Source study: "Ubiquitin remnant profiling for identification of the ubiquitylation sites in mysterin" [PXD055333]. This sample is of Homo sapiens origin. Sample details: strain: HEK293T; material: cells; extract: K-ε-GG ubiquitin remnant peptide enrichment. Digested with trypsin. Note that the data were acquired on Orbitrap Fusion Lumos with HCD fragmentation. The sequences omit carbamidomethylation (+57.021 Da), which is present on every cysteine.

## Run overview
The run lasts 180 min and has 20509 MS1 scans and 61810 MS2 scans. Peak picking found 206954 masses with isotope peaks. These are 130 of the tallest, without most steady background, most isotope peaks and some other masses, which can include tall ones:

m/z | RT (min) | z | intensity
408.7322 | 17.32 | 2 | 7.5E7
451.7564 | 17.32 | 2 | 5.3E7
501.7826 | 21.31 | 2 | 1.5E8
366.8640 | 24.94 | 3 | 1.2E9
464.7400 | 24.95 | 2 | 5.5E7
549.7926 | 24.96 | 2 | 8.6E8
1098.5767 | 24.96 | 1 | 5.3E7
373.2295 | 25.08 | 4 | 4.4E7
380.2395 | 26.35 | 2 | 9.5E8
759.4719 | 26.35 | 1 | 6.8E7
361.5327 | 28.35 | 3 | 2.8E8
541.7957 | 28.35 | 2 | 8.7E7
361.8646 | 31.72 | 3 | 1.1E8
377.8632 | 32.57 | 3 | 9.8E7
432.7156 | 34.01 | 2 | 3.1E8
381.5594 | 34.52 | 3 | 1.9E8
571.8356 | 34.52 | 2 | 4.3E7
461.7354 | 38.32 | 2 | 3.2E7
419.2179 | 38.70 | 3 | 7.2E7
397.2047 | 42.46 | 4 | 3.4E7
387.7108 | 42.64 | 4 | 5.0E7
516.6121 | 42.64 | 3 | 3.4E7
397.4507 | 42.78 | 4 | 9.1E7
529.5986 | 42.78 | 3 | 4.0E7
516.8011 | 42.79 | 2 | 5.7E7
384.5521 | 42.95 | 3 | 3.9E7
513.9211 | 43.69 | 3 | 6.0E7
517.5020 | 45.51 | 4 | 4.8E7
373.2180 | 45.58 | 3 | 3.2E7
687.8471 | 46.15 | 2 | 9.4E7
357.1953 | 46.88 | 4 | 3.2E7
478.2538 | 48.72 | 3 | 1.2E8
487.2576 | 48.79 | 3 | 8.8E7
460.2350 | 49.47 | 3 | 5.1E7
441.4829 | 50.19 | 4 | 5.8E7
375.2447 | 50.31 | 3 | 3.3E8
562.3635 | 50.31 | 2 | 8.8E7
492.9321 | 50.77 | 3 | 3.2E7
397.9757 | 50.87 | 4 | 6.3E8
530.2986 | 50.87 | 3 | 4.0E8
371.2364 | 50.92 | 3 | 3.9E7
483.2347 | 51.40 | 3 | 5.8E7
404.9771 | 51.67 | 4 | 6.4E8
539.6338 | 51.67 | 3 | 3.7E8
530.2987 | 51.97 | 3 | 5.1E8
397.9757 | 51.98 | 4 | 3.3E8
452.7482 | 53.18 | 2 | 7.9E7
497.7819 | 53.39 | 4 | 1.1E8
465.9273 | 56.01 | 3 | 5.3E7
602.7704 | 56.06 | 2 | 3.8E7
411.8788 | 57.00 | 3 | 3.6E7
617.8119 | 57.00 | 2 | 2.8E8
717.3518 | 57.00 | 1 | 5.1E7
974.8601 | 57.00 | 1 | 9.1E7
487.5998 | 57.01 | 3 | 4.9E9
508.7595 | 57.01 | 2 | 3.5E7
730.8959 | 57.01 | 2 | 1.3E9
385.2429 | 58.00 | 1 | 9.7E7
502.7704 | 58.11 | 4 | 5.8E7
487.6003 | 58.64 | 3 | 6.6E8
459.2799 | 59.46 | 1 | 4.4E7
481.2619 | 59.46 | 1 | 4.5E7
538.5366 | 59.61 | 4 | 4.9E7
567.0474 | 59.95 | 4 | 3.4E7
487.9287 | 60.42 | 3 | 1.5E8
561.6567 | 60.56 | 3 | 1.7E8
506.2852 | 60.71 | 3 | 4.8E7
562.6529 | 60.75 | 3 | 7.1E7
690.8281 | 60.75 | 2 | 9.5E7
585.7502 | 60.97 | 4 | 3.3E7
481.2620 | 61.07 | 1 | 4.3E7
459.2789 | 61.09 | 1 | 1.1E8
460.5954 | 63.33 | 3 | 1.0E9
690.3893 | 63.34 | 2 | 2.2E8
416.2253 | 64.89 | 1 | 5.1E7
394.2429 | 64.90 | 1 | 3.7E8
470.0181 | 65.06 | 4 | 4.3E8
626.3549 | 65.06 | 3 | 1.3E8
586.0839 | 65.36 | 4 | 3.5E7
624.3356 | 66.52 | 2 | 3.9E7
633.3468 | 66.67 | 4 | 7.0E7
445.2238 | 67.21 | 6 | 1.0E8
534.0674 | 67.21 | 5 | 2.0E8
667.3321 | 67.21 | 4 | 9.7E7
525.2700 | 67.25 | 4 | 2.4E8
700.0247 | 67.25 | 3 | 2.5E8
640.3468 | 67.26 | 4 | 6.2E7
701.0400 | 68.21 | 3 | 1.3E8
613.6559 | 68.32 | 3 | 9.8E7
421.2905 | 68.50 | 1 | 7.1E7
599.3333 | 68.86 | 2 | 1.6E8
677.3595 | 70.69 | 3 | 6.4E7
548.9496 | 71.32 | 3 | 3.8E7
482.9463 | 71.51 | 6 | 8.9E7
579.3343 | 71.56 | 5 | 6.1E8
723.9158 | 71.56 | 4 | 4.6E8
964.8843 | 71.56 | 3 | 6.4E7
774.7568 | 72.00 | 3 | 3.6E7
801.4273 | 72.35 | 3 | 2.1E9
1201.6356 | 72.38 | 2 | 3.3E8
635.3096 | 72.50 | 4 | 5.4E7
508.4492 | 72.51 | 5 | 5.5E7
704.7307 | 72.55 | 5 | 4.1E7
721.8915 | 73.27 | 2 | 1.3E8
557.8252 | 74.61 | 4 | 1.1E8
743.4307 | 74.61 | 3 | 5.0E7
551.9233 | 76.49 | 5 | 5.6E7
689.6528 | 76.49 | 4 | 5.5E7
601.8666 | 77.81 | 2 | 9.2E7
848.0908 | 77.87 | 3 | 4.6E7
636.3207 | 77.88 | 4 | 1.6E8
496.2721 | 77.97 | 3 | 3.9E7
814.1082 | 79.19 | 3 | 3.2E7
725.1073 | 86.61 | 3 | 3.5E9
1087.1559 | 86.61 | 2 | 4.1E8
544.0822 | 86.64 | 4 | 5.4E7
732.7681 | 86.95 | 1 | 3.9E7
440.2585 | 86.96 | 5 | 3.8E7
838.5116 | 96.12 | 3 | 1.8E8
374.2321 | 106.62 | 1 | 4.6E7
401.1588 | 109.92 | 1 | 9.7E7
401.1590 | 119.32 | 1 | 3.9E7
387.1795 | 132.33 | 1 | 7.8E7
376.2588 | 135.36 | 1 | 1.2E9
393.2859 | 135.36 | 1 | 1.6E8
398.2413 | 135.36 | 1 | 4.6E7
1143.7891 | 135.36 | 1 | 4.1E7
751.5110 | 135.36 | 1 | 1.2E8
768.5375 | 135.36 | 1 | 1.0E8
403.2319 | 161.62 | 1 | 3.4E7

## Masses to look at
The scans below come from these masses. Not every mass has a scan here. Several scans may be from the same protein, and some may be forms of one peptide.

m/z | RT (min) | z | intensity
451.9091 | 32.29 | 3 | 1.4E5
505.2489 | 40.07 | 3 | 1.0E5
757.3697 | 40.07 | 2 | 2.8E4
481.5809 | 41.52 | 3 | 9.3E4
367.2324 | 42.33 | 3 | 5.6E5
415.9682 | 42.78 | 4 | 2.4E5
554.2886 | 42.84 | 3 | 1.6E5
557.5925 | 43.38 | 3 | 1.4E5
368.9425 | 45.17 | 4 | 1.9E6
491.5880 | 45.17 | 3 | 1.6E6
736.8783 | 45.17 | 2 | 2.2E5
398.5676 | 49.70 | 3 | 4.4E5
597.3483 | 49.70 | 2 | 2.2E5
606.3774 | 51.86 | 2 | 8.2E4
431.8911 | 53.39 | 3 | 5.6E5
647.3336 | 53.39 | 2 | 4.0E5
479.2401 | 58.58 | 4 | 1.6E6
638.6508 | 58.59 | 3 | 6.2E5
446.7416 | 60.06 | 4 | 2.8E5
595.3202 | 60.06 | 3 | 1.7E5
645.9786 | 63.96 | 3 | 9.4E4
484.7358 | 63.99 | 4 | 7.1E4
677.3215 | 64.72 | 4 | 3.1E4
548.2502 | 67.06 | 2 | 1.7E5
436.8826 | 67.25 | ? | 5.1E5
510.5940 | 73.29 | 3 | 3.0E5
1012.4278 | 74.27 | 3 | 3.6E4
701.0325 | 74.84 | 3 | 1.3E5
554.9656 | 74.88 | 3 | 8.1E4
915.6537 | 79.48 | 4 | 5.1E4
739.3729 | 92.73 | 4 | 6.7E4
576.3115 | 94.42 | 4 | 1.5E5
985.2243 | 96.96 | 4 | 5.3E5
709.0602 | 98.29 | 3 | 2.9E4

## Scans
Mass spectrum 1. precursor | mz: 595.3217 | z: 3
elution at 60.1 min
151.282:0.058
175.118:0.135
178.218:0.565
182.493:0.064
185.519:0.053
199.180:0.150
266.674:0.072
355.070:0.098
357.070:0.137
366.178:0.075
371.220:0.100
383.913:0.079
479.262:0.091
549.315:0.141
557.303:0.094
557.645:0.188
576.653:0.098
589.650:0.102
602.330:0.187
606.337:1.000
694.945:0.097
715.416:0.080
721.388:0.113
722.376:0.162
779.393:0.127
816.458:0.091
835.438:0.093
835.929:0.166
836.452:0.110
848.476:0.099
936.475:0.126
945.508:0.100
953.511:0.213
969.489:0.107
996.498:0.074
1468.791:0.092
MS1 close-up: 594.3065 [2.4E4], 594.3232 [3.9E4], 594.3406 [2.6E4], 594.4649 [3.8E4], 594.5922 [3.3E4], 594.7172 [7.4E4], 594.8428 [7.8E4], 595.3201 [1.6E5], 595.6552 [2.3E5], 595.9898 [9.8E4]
Putative peptide: LIDHLENTK(gg)GFNLR
P(correct): 99%
Protein: Probable ATP-dependent RNA helicase DDX47 (DDX47, Q9H0S4)
Peak annotations: 175.118 is y1, 199.180 is a2, 366.178 is int. IDH, 479.262 is b4, 549.315 is y4, 589.650 is parent-NH3^3+, 606.337 is y5, 721.388 is b6, 779.393 is y12^2+, 835.438 is b7, 835.929 is y13^2+, 848.476 is y6, 936.475 is b8

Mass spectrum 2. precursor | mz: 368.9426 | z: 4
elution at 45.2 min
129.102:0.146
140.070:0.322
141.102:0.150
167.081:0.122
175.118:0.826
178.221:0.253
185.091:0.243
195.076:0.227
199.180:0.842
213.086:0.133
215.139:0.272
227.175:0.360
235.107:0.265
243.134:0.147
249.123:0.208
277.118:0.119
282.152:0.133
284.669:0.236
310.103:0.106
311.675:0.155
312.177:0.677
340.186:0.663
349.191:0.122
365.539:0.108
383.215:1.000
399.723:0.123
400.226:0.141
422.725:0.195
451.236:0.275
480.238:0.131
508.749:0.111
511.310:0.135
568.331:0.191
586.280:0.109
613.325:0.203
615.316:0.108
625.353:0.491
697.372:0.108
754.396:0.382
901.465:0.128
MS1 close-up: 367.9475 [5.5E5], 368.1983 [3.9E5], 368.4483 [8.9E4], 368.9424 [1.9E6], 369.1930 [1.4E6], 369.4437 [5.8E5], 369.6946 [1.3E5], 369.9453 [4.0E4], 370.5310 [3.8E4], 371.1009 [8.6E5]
Putative peptide: IIETDFEK(gg)AHR
P(correct): 99%
Protein: Zinc transporter ZIP3 (SLC39A3, Q9BRY0)
Peak annotations: 175.118 is y1, 199.180 is a2, 215.139 is int. IE-CO, 227.175 is b2, 243.134 is int. IE, 249.123 is int. FE-CO, 277.118 is int. FE, 312.177 is y2, 383.215 is y3, 451.236 is y6^2+, 508.749 is y7^2+, 625.353 is y4, 754.396 is y5, 901.465 is y6

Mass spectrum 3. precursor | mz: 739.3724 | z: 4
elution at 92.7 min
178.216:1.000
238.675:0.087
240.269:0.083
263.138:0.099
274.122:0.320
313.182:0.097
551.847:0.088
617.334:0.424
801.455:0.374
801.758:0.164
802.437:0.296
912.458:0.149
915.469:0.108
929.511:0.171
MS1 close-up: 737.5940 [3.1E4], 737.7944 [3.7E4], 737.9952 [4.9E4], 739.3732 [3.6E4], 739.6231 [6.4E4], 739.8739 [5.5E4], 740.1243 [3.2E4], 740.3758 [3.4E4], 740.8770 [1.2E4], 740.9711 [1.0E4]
Putative peptide: LCYDPDFEK(gg)LKPEYLQALPEMLK
P(correct): 30%
Competing matches: LCYDPDFEKLK(gg)PEYLQALPEMLK (prob. 30%)
Protein: Glutathione S-transferase Mu 2 (GSTM2, P28161), if the peptide is right
Peak annotations, taking the likeliest candidate: 274.122 is b2, 617.334 is y5, 801.455 is y7, 801.758 is y19^3+, 929.511 is y8

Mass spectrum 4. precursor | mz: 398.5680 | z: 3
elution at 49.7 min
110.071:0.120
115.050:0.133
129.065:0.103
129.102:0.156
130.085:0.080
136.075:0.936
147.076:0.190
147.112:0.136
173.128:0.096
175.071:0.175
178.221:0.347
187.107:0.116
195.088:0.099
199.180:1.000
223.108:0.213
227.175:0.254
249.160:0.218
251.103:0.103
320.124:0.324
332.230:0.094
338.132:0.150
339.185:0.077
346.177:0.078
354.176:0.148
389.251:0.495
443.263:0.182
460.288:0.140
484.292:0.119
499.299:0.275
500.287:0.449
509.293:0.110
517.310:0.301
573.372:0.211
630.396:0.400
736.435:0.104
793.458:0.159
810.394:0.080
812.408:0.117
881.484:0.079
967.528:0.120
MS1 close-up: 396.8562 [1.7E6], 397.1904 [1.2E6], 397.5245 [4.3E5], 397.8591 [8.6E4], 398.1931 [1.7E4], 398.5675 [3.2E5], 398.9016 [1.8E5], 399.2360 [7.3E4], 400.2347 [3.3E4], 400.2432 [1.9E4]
Putative peptide: LLSSYLQK(gg)K
P(correct): 99%
Protein: Thymidylate kinase (DTYMK, P23919)
Peak annotations: 129.102 is y1-H2O, 130.085 is y1-NH3, 136.075 is imm Y, 147.076 is int. SS-CO, 147.112 is y1, 175.071 is int. SS, 199.180 is a2, 223.108 is int. SY-CO, 227.175 is b2, 251.103 is int. SY, 389.251 is y2, 484.292 is int. LQK(gg), 499.299 is y3-H2O, 500.287 is y3-NH3, 517.310 is y3, 630.396 is y4, 793.458 is y5, 967.528 is y7

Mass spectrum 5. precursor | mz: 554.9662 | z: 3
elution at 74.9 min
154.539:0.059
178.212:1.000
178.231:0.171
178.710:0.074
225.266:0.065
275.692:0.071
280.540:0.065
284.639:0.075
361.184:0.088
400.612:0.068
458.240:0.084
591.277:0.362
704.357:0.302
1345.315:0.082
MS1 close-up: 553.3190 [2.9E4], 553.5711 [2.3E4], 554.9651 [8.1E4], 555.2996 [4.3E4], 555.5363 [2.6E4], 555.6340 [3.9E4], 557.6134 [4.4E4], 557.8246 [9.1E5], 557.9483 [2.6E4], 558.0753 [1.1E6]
Putative peptide: QSFLK(gg)QILTEGER
P(correct): 90%
Protein: Man(5)GlcNAc(2)-PP-dolichol translocation protein RFT1 (RFT1, Q96AA3)
Peak annotations: 361.184 is y3, 458.240 is b4-H2O, 591.277 is y5, 704.357 is y6

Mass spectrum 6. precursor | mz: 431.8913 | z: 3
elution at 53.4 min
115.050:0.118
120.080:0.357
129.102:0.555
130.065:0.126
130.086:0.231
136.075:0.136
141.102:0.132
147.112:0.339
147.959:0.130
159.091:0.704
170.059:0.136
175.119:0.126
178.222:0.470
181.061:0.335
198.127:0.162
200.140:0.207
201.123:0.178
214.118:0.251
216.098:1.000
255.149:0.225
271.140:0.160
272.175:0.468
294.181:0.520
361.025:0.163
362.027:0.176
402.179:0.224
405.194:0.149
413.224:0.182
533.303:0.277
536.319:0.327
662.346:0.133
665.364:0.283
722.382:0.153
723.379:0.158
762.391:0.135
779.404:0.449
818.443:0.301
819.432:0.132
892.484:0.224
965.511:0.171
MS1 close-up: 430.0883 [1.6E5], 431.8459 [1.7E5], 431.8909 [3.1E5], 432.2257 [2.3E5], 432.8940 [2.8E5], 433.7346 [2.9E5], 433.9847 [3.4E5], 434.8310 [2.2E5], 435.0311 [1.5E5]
Putative peptide: SQWLNEK(gg)FK
P(correct): 99%
Protein: Glutathione S-transferase Mu 2 (GSTM2, P28161) (or a close relative)
Peak annotations: 120.080 is imm F, 129.102 is y1-H2O, 130.086 is y1-NH3, 147.112 is y1, 159.091 is imm W, 216.098 is b2, 294.181 is y2, 402.179 is b3, 536.319 is y3, 665.364 is y4, 779.404 is y5, 892.484 is y6

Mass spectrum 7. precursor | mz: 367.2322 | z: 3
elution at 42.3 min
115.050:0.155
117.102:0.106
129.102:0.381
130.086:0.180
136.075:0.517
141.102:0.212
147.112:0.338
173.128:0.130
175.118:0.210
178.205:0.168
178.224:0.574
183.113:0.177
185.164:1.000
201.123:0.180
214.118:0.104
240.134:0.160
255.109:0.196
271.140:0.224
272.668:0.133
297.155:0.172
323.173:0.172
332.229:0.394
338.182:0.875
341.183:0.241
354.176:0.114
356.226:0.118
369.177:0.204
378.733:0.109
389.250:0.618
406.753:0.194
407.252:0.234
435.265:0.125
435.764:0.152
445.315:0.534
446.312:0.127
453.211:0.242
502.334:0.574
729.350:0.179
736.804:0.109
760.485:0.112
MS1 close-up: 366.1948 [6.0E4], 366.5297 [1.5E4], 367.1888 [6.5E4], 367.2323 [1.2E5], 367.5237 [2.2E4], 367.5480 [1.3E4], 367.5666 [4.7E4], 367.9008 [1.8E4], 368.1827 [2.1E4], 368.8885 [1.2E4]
Putative peptide: not identified

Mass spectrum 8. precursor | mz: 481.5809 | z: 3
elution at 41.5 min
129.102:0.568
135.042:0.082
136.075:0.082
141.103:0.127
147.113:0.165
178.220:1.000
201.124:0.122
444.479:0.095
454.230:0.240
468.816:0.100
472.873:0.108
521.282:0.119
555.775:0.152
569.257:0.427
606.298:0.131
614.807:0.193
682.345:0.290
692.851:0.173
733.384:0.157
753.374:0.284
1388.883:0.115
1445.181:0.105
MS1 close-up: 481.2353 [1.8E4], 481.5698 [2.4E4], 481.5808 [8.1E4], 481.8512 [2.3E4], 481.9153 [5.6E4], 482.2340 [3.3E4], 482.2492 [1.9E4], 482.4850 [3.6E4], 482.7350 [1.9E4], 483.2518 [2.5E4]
Putative peptide: FKGDK(gg)ALDGYSK
P(correct): 75%
Competing matches: FK(gg)GDKALDGYSK (prob. 25%)
Protein: AP-2 complex subunit alpha-2 (AP2A2, O94973) (or a close relative)
Peak annotations, taking the likeliest candidate: 129.102 is y1-H2O, 136.075 is imm Y, 147.113 is y1, 454.230 is y4, 555.775 is y9^2+, 569.257 is y5, 682.345 is y6, 753.374 is y7

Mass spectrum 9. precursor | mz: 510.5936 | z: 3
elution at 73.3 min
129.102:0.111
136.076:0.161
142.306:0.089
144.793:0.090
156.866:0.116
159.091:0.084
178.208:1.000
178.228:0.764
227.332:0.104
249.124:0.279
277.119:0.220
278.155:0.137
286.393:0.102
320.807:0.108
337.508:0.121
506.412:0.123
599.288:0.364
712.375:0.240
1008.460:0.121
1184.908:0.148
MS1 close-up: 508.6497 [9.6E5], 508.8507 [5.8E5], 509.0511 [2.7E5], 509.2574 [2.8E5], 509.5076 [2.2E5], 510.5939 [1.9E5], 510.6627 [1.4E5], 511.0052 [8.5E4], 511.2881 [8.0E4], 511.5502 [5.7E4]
Putative peptide: FEGLEK(gg)ISAYMK
P(correct): 90%
Protein: Glutathione S-transferase Mu 2 (GSTM2, P28161) (or a close relative)
Peak annotations: 129.102 is y1-H2O, 136.076 is imm Y, 249.124 is a2, 277.119 is b2, 278.155 is y2, 599.288 is y5, 712.375 is y6

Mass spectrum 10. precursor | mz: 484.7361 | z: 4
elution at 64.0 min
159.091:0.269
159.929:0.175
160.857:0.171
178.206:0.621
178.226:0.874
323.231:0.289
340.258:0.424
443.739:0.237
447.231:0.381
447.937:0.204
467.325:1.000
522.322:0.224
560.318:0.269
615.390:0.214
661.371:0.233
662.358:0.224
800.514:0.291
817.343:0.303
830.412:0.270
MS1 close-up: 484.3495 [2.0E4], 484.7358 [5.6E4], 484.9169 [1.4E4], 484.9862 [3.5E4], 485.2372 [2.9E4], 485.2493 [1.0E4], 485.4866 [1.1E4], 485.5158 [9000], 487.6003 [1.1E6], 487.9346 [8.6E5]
Putative peptide: CFHQLMK(gg)DTTLNWK
P(correct): 90%
Protein: Thymidylate kinase (DTYMK, P23919)
Peak annotations: 159.091 is imm W, 447.231 is y3, 560.318 is y4, 661.371 is y5, 817.343 is b6

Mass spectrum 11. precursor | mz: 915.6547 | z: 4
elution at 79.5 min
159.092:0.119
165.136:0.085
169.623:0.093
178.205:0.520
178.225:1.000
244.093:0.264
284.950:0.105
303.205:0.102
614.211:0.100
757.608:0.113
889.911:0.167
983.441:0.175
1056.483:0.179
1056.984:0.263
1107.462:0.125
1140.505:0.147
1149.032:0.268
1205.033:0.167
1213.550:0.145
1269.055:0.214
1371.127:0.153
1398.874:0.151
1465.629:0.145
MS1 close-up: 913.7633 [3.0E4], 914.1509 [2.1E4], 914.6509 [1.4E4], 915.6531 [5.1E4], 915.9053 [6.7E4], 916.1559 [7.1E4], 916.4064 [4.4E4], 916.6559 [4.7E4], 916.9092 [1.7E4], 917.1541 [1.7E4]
Putative peptide: not identified

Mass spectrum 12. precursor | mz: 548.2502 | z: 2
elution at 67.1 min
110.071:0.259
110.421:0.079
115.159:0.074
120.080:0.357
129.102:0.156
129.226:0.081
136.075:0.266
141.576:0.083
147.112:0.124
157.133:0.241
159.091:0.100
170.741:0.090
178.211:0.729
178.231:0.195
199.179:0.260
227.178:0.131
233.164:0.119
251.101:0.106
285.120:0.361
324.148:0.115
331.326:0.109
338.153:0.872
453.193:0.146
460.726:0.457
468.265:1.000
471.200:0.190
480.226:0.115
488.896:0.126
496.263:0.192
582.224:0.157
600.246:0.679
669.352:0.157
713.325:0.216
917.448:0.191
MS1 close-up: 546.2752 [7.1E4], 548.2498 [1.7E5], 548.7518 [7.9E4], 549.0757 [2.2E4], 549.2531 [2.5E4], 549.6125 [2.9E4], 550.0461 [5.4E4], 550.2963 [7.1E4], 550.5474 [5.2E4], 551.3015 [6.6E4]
Putative peptide: not identified

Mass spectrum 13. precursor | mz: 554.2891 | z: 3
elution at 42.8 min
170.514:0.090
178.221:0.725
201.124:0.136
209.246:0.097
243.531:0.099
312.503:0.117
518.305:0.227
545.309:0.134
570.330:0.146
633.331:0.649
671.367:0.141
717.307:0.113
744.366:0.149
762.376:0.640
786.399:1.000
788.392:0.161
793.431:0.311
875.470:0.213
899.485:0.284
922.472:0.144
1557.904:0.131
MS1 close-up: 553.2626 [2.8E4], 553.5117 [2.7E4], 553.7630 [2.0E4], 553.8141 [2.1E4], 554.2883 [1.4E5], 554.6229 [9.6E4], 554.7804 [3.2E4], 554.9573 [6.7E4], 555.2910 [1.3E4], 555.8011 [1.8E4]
Putative peptide: KGPSTVTDLEDTK(gg)R
P(correct): 90%
Protein: AP-2 complex subunit alpha-2 (AP2A2, O94973)
Peak annotations: 201.124 is int. TV, 518.305 is y3, 570.330 is b6, 633.331 is y4, 671.367 is b7, 744.366 is y5-H2O, 762.376 is y5, 786.399 is b8, 875.470 is y6, 899.485 is b9

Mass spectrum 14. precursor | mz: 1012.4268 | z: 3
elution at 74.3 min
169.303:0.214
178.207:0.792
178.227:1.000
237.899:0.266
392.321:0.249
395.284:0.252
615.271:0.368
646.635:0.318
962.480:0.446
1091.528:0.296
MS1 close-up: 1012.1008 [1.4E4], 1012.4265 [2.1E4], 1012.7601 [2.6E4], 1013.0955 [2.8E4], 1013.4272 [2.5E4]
Putative peptide: GDAEK(gg)PEEELEEDDDEELDETLSER
P(correct): 60%
Protein: Mitochondrial import receptor subunit TOM22 homolog (TOMM22, Q9NS69), if the peptide is right
Peak annotations: 615.271 is b5, 962.480 is y8, 1091.528 is y9

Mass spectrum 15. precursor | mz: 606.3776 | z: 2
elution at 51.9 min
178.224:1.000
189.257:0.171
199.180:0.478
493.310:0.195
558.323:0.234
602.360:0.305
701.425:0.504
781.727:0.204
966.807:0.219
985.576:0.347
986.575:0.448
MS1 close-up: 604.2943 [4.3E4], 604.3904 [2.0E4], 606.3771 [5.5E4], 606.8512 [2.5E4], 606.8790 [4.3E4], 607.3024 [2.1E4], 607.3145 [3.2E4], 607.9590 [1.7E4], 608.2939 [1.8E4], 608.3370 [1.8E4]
Putative peptide: LLGNLVVK(gg)NK
P(correct): 80%
Competing matches: LLGNLVVKNK(gg) (prob. 10%)
Protein: Telomere length regulation protein TEL2 homolog (TELO2, Q9Y4R8)
Peak annotations, taking the likeliest candidate: 199.180 is a2, 493.310 is b5-H2O, 602.360 is y4, 701.425 is y5, 985.576 is y8

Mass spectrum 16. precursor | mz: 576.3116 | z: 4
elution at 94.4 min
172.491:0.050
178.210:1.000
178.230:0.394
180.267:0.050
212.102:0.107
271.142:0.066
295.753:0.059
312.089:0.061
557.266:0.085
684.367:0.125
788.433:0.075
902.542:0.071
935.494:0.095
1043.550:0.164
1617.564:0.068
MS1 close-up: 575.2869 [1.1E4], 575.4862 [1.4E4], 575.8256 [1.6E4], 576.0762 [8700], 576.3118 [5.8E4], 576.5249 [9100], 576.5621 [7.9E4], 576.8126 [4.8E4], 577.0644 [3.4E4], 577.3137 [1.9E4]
Putative peptide: FK(gg)LGLDFPNLPYLIDGTHK
P(correct): 60%
Protein: Glutathione S-transferase Mu 2 (GSTM2, P28161), if the peptide is right
Peak annotations: 557.266 is y5, 684.367 is y12^2+, 788.433 is b6, 935.494 is b7, 1043.550 is y9

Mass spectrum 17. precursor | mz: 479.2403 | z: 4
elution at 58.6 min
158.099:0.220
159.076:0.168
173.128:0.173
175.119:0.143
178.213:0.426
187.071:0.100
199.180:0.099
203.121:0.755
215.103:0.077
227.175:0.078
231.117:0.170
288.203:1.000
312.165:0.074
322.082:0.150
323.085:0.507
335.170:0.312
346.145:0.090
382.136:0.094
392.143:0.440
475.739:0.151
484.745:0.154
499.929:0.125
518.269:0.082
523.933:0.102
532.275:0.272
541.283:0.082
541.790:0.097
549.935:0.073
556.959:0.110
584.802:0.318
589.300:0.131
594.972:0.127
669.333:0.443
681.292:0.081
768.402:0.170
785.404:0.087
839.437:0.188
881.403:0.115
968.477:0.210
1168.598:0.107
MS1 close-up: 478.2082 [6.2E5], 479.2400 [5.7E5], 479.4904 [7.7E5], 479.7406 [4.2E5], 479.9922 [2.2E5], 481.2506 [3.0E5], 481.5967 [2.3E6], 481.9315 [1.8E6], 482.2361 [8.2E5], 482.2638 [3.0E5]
Putative peptide: MVDASK(gg)SIEAVHEDIR
P(correct): 99%
Protein: Thymidylate kinase (DTYMK, P23919)
Peak annotations: 159.076 is int. AS, 175.119 is y1, 187.071 is int. DA, 203.121 is a2, 215.103 is int. VD, 231.117 is b2, 288.203 is y2, 335.170 is y5^2+, 346.145 is b3, 382.136 is int. HED, 475.739 is y8-H2O^2+, 484.745 is y8^2+, 499.929 is y12^3+, 532.275 is y4, 541.283 is y9^2+, 584.802 is y10^2+, 594.972 is y15^3+, 669.333 is y5, 768.402 is y6, 839.437 is y7, 968.477 is y8, 1168.598 is y10

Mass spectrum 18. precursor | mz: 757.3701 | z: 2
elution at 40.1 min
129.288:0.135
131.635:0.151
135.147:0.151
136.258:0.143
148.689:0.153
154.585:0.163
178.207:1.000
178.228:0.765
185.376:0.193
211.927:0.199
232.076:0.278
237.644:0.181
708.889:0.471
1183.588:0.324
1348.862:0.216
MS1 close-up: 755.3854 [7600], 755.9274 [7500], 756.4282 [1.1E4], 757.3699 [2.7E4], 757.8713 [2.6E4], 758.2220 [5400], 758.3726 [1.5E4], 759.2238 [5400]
Putative peptide: CAVSSK(gg)YQTVEK
P(correct): 55%
Competing matches: CAVSSKYQTVEK(gg) (prob. 5%)
Protein: Probable ATP-dependent RNA helicase DDX47 (DDX47, Q9H0S4), if the peptide is right
Peak annotations, taking the likeliest candidate: 232.076 is b2, 1183.588 is y9

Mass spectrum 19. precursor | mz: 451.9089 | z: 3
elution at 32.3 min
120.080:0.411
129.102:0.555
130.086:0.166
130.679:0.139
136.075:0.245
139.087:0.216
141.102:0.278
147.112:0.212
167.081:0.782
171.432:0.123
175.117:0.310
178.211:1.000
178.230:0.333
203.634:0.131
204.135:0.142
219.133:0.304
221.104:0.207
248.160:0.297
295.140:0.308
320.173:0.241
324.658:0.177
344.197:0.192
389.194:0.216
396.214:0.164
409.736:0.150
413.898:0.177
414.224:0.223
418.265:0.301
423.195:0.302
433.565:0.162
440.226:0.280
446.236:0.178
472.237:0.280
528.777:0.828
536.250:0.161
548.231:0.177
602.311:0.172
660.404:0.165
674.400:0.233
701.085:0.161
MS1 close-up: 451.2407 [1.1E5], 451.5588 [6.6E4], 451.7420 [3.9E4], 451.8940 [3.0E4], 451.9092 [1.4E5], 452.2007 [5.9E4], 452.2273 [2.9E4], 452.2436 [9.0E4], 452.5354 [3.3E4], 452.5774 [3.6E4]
Putative peptide: no confident match

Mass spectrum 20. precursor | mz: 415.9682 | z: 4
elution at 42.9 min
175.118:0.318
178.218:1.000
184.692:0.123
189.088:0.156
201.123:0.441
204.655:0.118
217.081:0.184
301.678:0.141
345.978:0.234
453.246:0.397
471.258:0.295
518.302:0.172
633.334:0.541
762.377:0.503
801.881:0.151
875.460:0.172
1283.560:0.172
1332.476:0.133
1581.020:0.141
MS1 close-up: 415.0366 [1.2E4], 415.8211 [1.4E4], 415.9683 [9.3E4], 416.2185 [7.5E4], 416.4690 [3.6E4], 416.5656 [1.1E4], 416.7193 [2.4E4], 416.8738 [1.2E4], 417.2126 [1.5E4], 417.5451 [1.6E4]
The same neutral mass as scan 13, at another charge and at about the same time. Shared peaks include that scan's y3, y4, y5 and y6.
Putative peptide: KGPSTVTDLEDTK(gg)R
P(correct): 90%
Protein: AP-2 complex subunit alpha-2 (AP2A2, O94973)
Peak annotations: 175.118 is y1, 189.088 is int. ST, 201.123 is int. TV, 217.081 is int. TD, 453.246 is b5-H2O, 471.258 is b5, 518.302 is y3, 633.334 is y4, 762.377 is y5, 875.460 is y6

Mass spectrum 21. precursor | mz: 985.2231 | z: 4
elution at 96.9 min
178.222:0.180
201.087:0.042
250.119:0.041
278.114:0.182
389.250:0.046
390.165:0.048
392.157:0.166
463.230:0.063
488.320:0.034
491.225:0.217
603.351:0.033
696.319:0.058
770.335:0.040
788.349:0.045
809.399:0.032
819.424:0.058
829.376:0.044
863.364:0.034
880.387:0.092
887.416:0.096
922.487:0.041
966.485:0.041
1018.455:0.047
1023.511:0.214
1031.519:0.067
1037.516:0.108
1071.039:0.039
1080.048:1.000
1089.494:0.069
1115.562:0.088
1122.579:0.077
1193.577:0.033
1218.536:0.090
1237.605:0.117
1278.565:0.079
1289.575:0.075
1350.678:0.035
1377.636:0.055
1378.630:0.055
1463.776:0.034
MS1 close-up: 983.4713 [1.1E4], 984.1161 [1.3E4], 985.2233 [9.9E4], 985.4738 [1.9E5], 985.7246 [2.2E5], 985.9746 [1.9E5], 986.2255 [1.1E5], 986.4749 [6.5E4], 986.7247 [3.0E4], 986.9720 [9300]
Putative peptide: NYNVPYEPDSVVMAEAPPGVETDLIDVGFTDDVK(gg)K
P(correct): 98%
Protein: IST1 homolog (IST1, P53990)
Peak annotations: 201.087 is int. AE, 250.119 is a2, 278.114 is b2, 389.250 is y2, 390.165 is int. PYE, 392.157 is b3, 463.230 is a4, 488.320 is y3, 491.225 is b4, 603.351 is y4, 819.424 is y6, 863.364 is b7-NH3, 880.387 is b7, 966.485 is y7, 1023.511 is y8, 1031.519 is y18^2+, 1071.039 is y19-H2O^2+, 1080.048 is y19^2+, 1115.562 is y20^2+, 1122.579 is y9, 1237.605 is y10, 1278.565 is b11, 1350.678 is y11, 1377.636 is b12, 1378.630 is b12 isotope, 1463.776 is y12

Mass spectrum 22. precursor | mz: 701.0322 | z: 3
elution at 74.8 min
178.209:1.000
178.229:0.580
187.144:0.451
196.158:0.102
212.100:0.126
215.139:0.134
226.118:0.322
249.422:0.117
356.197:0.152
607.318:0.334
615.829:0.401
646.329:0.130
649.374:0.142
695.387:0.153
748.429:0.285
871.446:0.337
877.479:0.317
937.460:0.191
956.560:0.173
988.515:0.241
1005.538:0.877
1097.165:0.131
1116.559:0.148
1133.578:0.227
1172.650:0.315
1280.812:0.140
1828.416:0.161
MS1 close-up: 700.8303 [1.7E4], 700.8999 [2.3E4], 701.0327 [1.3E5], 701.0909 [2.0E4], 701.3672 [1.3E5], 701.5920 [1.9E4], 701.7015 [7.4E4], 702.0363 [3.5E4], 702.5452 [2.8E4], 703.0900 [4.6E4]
Putative peptide: WK(gg)QLSNPQQEVQNIFK
P(correct): 90%
Protein: AP-2 complex subunit alpha-2 (AP2A2, O94973)
Peak annotations: 226.118 is int. PQ, 607.318 is y10-NH3^2+, 615.829 is y10^2+, 649.374 is y5, 748.429 is y6, 871.446 is b6, 877.479 is y7, 988.515 is y8-NH3, 1005.538 is y8, 1116.559 is y9-NH3, 1133.578 is y9

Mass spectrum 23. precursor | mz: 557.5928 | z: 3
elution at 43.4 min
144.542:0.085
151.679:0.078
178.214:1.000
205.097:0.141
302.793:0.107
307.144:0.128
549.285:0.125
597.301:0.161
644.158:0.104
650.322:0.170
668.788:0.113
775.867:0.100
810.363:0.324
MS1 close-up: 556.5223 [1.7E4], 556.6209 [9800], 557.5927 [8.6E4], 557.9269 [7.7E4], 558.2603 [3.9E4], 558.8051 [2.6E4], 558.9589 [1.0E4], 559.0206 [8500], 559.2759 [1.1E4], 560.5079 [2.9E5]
Putative peptide: FGIQEGTQCTK(gg)CK
P(correct): 90%
Protein: Collectin-12 (COLEC12, Q5KU26)
Peak annotations: 205.097 is b2, 307.144 is y2, 549.285 is y3, 650.322 is y4, 668.788 is y10-NH3^2+, 810.363 is y5

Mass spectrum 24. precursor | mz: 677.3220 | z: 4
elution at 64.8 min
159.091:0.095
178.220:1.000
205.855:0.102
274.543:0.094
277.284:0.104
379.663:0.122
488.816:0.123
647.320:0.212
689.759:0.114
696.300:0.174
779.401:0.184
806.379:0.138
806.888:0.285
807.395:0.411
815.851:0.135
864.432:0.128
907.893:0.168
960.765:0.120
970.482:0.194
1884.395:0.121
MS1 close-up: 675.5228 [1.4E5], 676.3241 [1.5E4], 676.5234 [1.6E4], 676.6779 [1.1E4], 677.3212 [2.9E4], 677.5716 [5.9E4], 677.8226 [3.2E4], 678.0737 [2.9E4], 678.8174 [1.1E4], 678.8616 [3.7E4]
Putative peptide: KYTMGDAPDYDRSQWLNEK(gg)FK
P(correct): 75%
Competing matches: KYTMGDAPDYDRSQWLNEKFK(gg) (prob. 10%)
Protein: Glutathione S-transferase Mu 2 (GSTM2, P28161) (or a close relative)
Peak annotations, taking the likeliest candidate: 159.091 is imm W, 647.320 is y9^2+, 696.300 is b6, 779.401 is y5, 864.432 is y12^2+, 907.893 is b15^2+, 970.482 is y14^2+

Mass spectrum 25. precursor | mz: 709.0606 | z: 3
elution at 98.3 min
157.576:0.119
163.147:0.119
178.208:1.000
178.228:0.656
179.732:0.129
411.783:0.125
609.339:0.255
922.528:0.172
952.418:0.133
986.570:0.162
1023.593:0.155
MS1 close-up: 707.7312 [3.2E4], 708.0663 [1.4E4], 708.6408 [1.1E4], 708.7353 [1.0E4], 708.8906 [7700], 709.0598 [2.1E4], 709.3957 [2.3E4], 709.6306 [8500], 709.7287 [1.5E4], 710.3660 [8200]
Putative peptide: AK(gg)SLSPGLAYTSLLSSFLR
P(correct): 60%
Protein: Protein FAM43B (FAM43B, Q6ZT52), if the peptide is right
Peak annotations: 609.339 is y5, 922.528 is y8, 1023.593 is y9

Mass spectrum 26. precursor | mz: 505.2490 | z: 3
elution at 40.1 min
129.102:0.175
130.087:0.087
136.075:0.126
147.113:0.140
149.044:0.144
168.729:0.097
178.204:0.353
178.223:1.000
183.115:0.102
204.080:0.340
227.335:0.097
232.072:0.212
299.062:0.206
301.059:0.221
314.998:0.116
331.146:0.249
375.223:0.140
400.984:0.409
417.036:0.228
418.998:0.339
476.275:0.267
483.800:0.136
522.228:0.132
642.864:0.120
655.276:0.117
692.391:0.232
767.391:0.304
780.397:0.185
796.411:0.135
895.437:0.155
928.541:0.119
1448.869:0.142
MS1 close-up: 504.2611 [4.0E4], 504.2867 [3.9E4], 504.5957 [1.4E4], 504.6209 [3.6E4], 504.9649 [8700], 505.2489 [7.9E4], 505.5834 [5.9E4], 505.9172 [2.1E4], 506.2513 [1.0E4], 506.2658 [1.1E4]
Putative peptide: CAVSSK(gg)YQTVEK
P(correct): 99%
Protein: Probable ATP-dependent RNA helicase DDX47 (DDX47, Q9H0S4)
Peak annotations: 129.102 is y1-H2O, 130.087 is y1-NH3, 136.075 is imm Y, 147.113 is y1, 204.080 is a2, 232.072 is b2, 331.146 is b3, 375.223 is y3, 476.275 is y4, 767.391 is y6

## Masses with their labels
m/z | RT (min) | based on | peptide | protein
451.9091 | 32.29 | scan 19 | no label | -
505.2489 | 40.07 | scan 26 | CAVSSK(gg)YQTVEK | DDX47
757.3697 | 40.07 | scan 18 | CAVSSK(gg)YQTVEK (uncertain) | DDX47, if the peptide is right
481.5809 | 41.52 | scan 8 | FKGDK(gg)ALDGYSK (site uncertain) | AP2A2 (or a close relative)
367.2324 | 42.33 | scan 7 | no label | -
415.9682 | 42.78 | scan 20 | KGPSTVTDLEDTK(gg)R | AP2A2
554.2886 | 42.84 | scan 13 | KGPSTVTDLEDTK(gg)R | AP2A2
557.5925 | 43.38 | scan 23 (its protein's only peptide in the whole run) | FGIQEGTQCTK(gg)CK | COLEC12 (rests on one peptide)
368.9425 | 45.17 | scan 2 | IIETDFEK(gg)AHR | SLC39A3
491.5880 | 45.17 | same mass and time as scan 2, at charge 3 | IIETDFEK(gg)AHR | SLC39A3
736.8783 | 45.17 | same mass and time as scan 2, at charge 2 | IIETDFEK(gg)AHR | SLC39A3
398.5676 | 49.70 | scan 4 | LLSSYLQK(gg)K | DTYMK
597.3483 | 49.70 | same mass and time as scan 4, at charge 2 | LLSSYLQK(gg)K | DTYMK
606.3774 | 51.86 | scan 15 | LLGNLVVK(gg)NK (site uncertain) | TELO2
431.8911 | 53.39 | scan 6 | SQWLNEK(gg)FK | GSTM2 (or a close relative)
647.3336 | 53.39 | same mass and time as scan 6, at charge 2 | SQWLNEK(gg)FK | GSTM2 (or a close relative)
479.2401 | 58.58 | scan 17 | MVDASK(gg)SIEAVHEDIR | DTYMK
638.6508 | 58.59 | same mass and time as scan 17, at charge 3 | MVDASK(gg)SIEAVHEDIR | DTYMK
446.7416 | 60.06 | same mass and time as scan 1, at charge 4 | LIDHLENTK(gg)GFNLR | DDX47
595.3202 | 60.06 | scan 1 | LIDHLENTK(gg)GFNLR | DDX47
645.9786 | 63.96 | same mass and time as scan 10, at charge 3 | CFHQLMK(gg)DTTLNWK | DTYMK
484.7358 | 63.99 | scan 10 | CFHQLMK(gg)DTTLNWK | DTYMK
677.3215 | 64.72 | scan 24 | KYTMGDAPDYDRSQWLNEK(gg)FK (site uncertain) | GSTM2 (or a close relative)
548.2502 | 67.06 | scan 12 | no label | -
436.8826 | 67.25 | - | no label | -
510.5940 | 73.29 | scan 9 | FEGLEK(gg)ISAYMK | GSTM2 (or a close relative)
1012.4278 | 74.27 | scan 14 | GDAEK(gg)PEEELEEDDDEELDETLSER (uncertain) | TOMM22, if the peptide is right
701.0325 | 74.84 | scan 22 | WK(gg)QLSNPQQEVQNIFK | AP2A2
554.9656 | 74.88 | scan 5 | QSFLK(gg)QILTEGER | RFT1
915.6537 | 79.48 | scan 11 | no label | -
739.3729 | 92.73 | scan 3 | LCYDPDFEK(gg)LKPEYLQALPEMLK (only a guess) | GSTM2, if the peptide is right
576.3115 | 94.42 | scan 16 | FK(gg)LGLDFPNLPYLIDGTHK (uncertain) | GSTM2, if the peptide is right
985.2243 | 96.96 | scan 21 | NYNVPYEPDSVVMAEAPPGVETDLIDVGFTDDVK(gg)K | IST1
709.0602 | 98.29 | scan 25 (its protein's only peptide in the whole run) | AK(gg)SLSPGLAYTSLLSSFLR (uncertain) | FAM43B, if the peptide is right (rests on one peptide)

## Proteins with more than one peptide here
- Scans 1 and 26: 2 peptides of Probable ATP-dependent RNA helicase DDX47 (DDX47, Q9H0S4). These scans cover residues 153-166 and 226-237 of its 455 residues. Scan 18 may belong here too.
- Scans 4, 10 and 17: 3 peptides of Thymidylate kinase (DTYMK, P23919). These scans cover residues 52-60 and 163-192 of its 212 residues.
- Scans 6, 9 and 24: 3 peptides of Glutathione S-transferase Mu 2 (GSTM2, P28161). These scans cover residues 32-52 and 188-199 of its 218 residues. Each could also come from a close relative. Scans 3 and 16 may belong here too.
- Scans 8, 13, 20 and 22: 3 peptides of AP-2 complex subunit alpha-2 (AP2A2, O94973). These scans cover residues 44-55, 619-632 and 841-856 of its 939 residues. 1 of the peptides could also come from a close relative.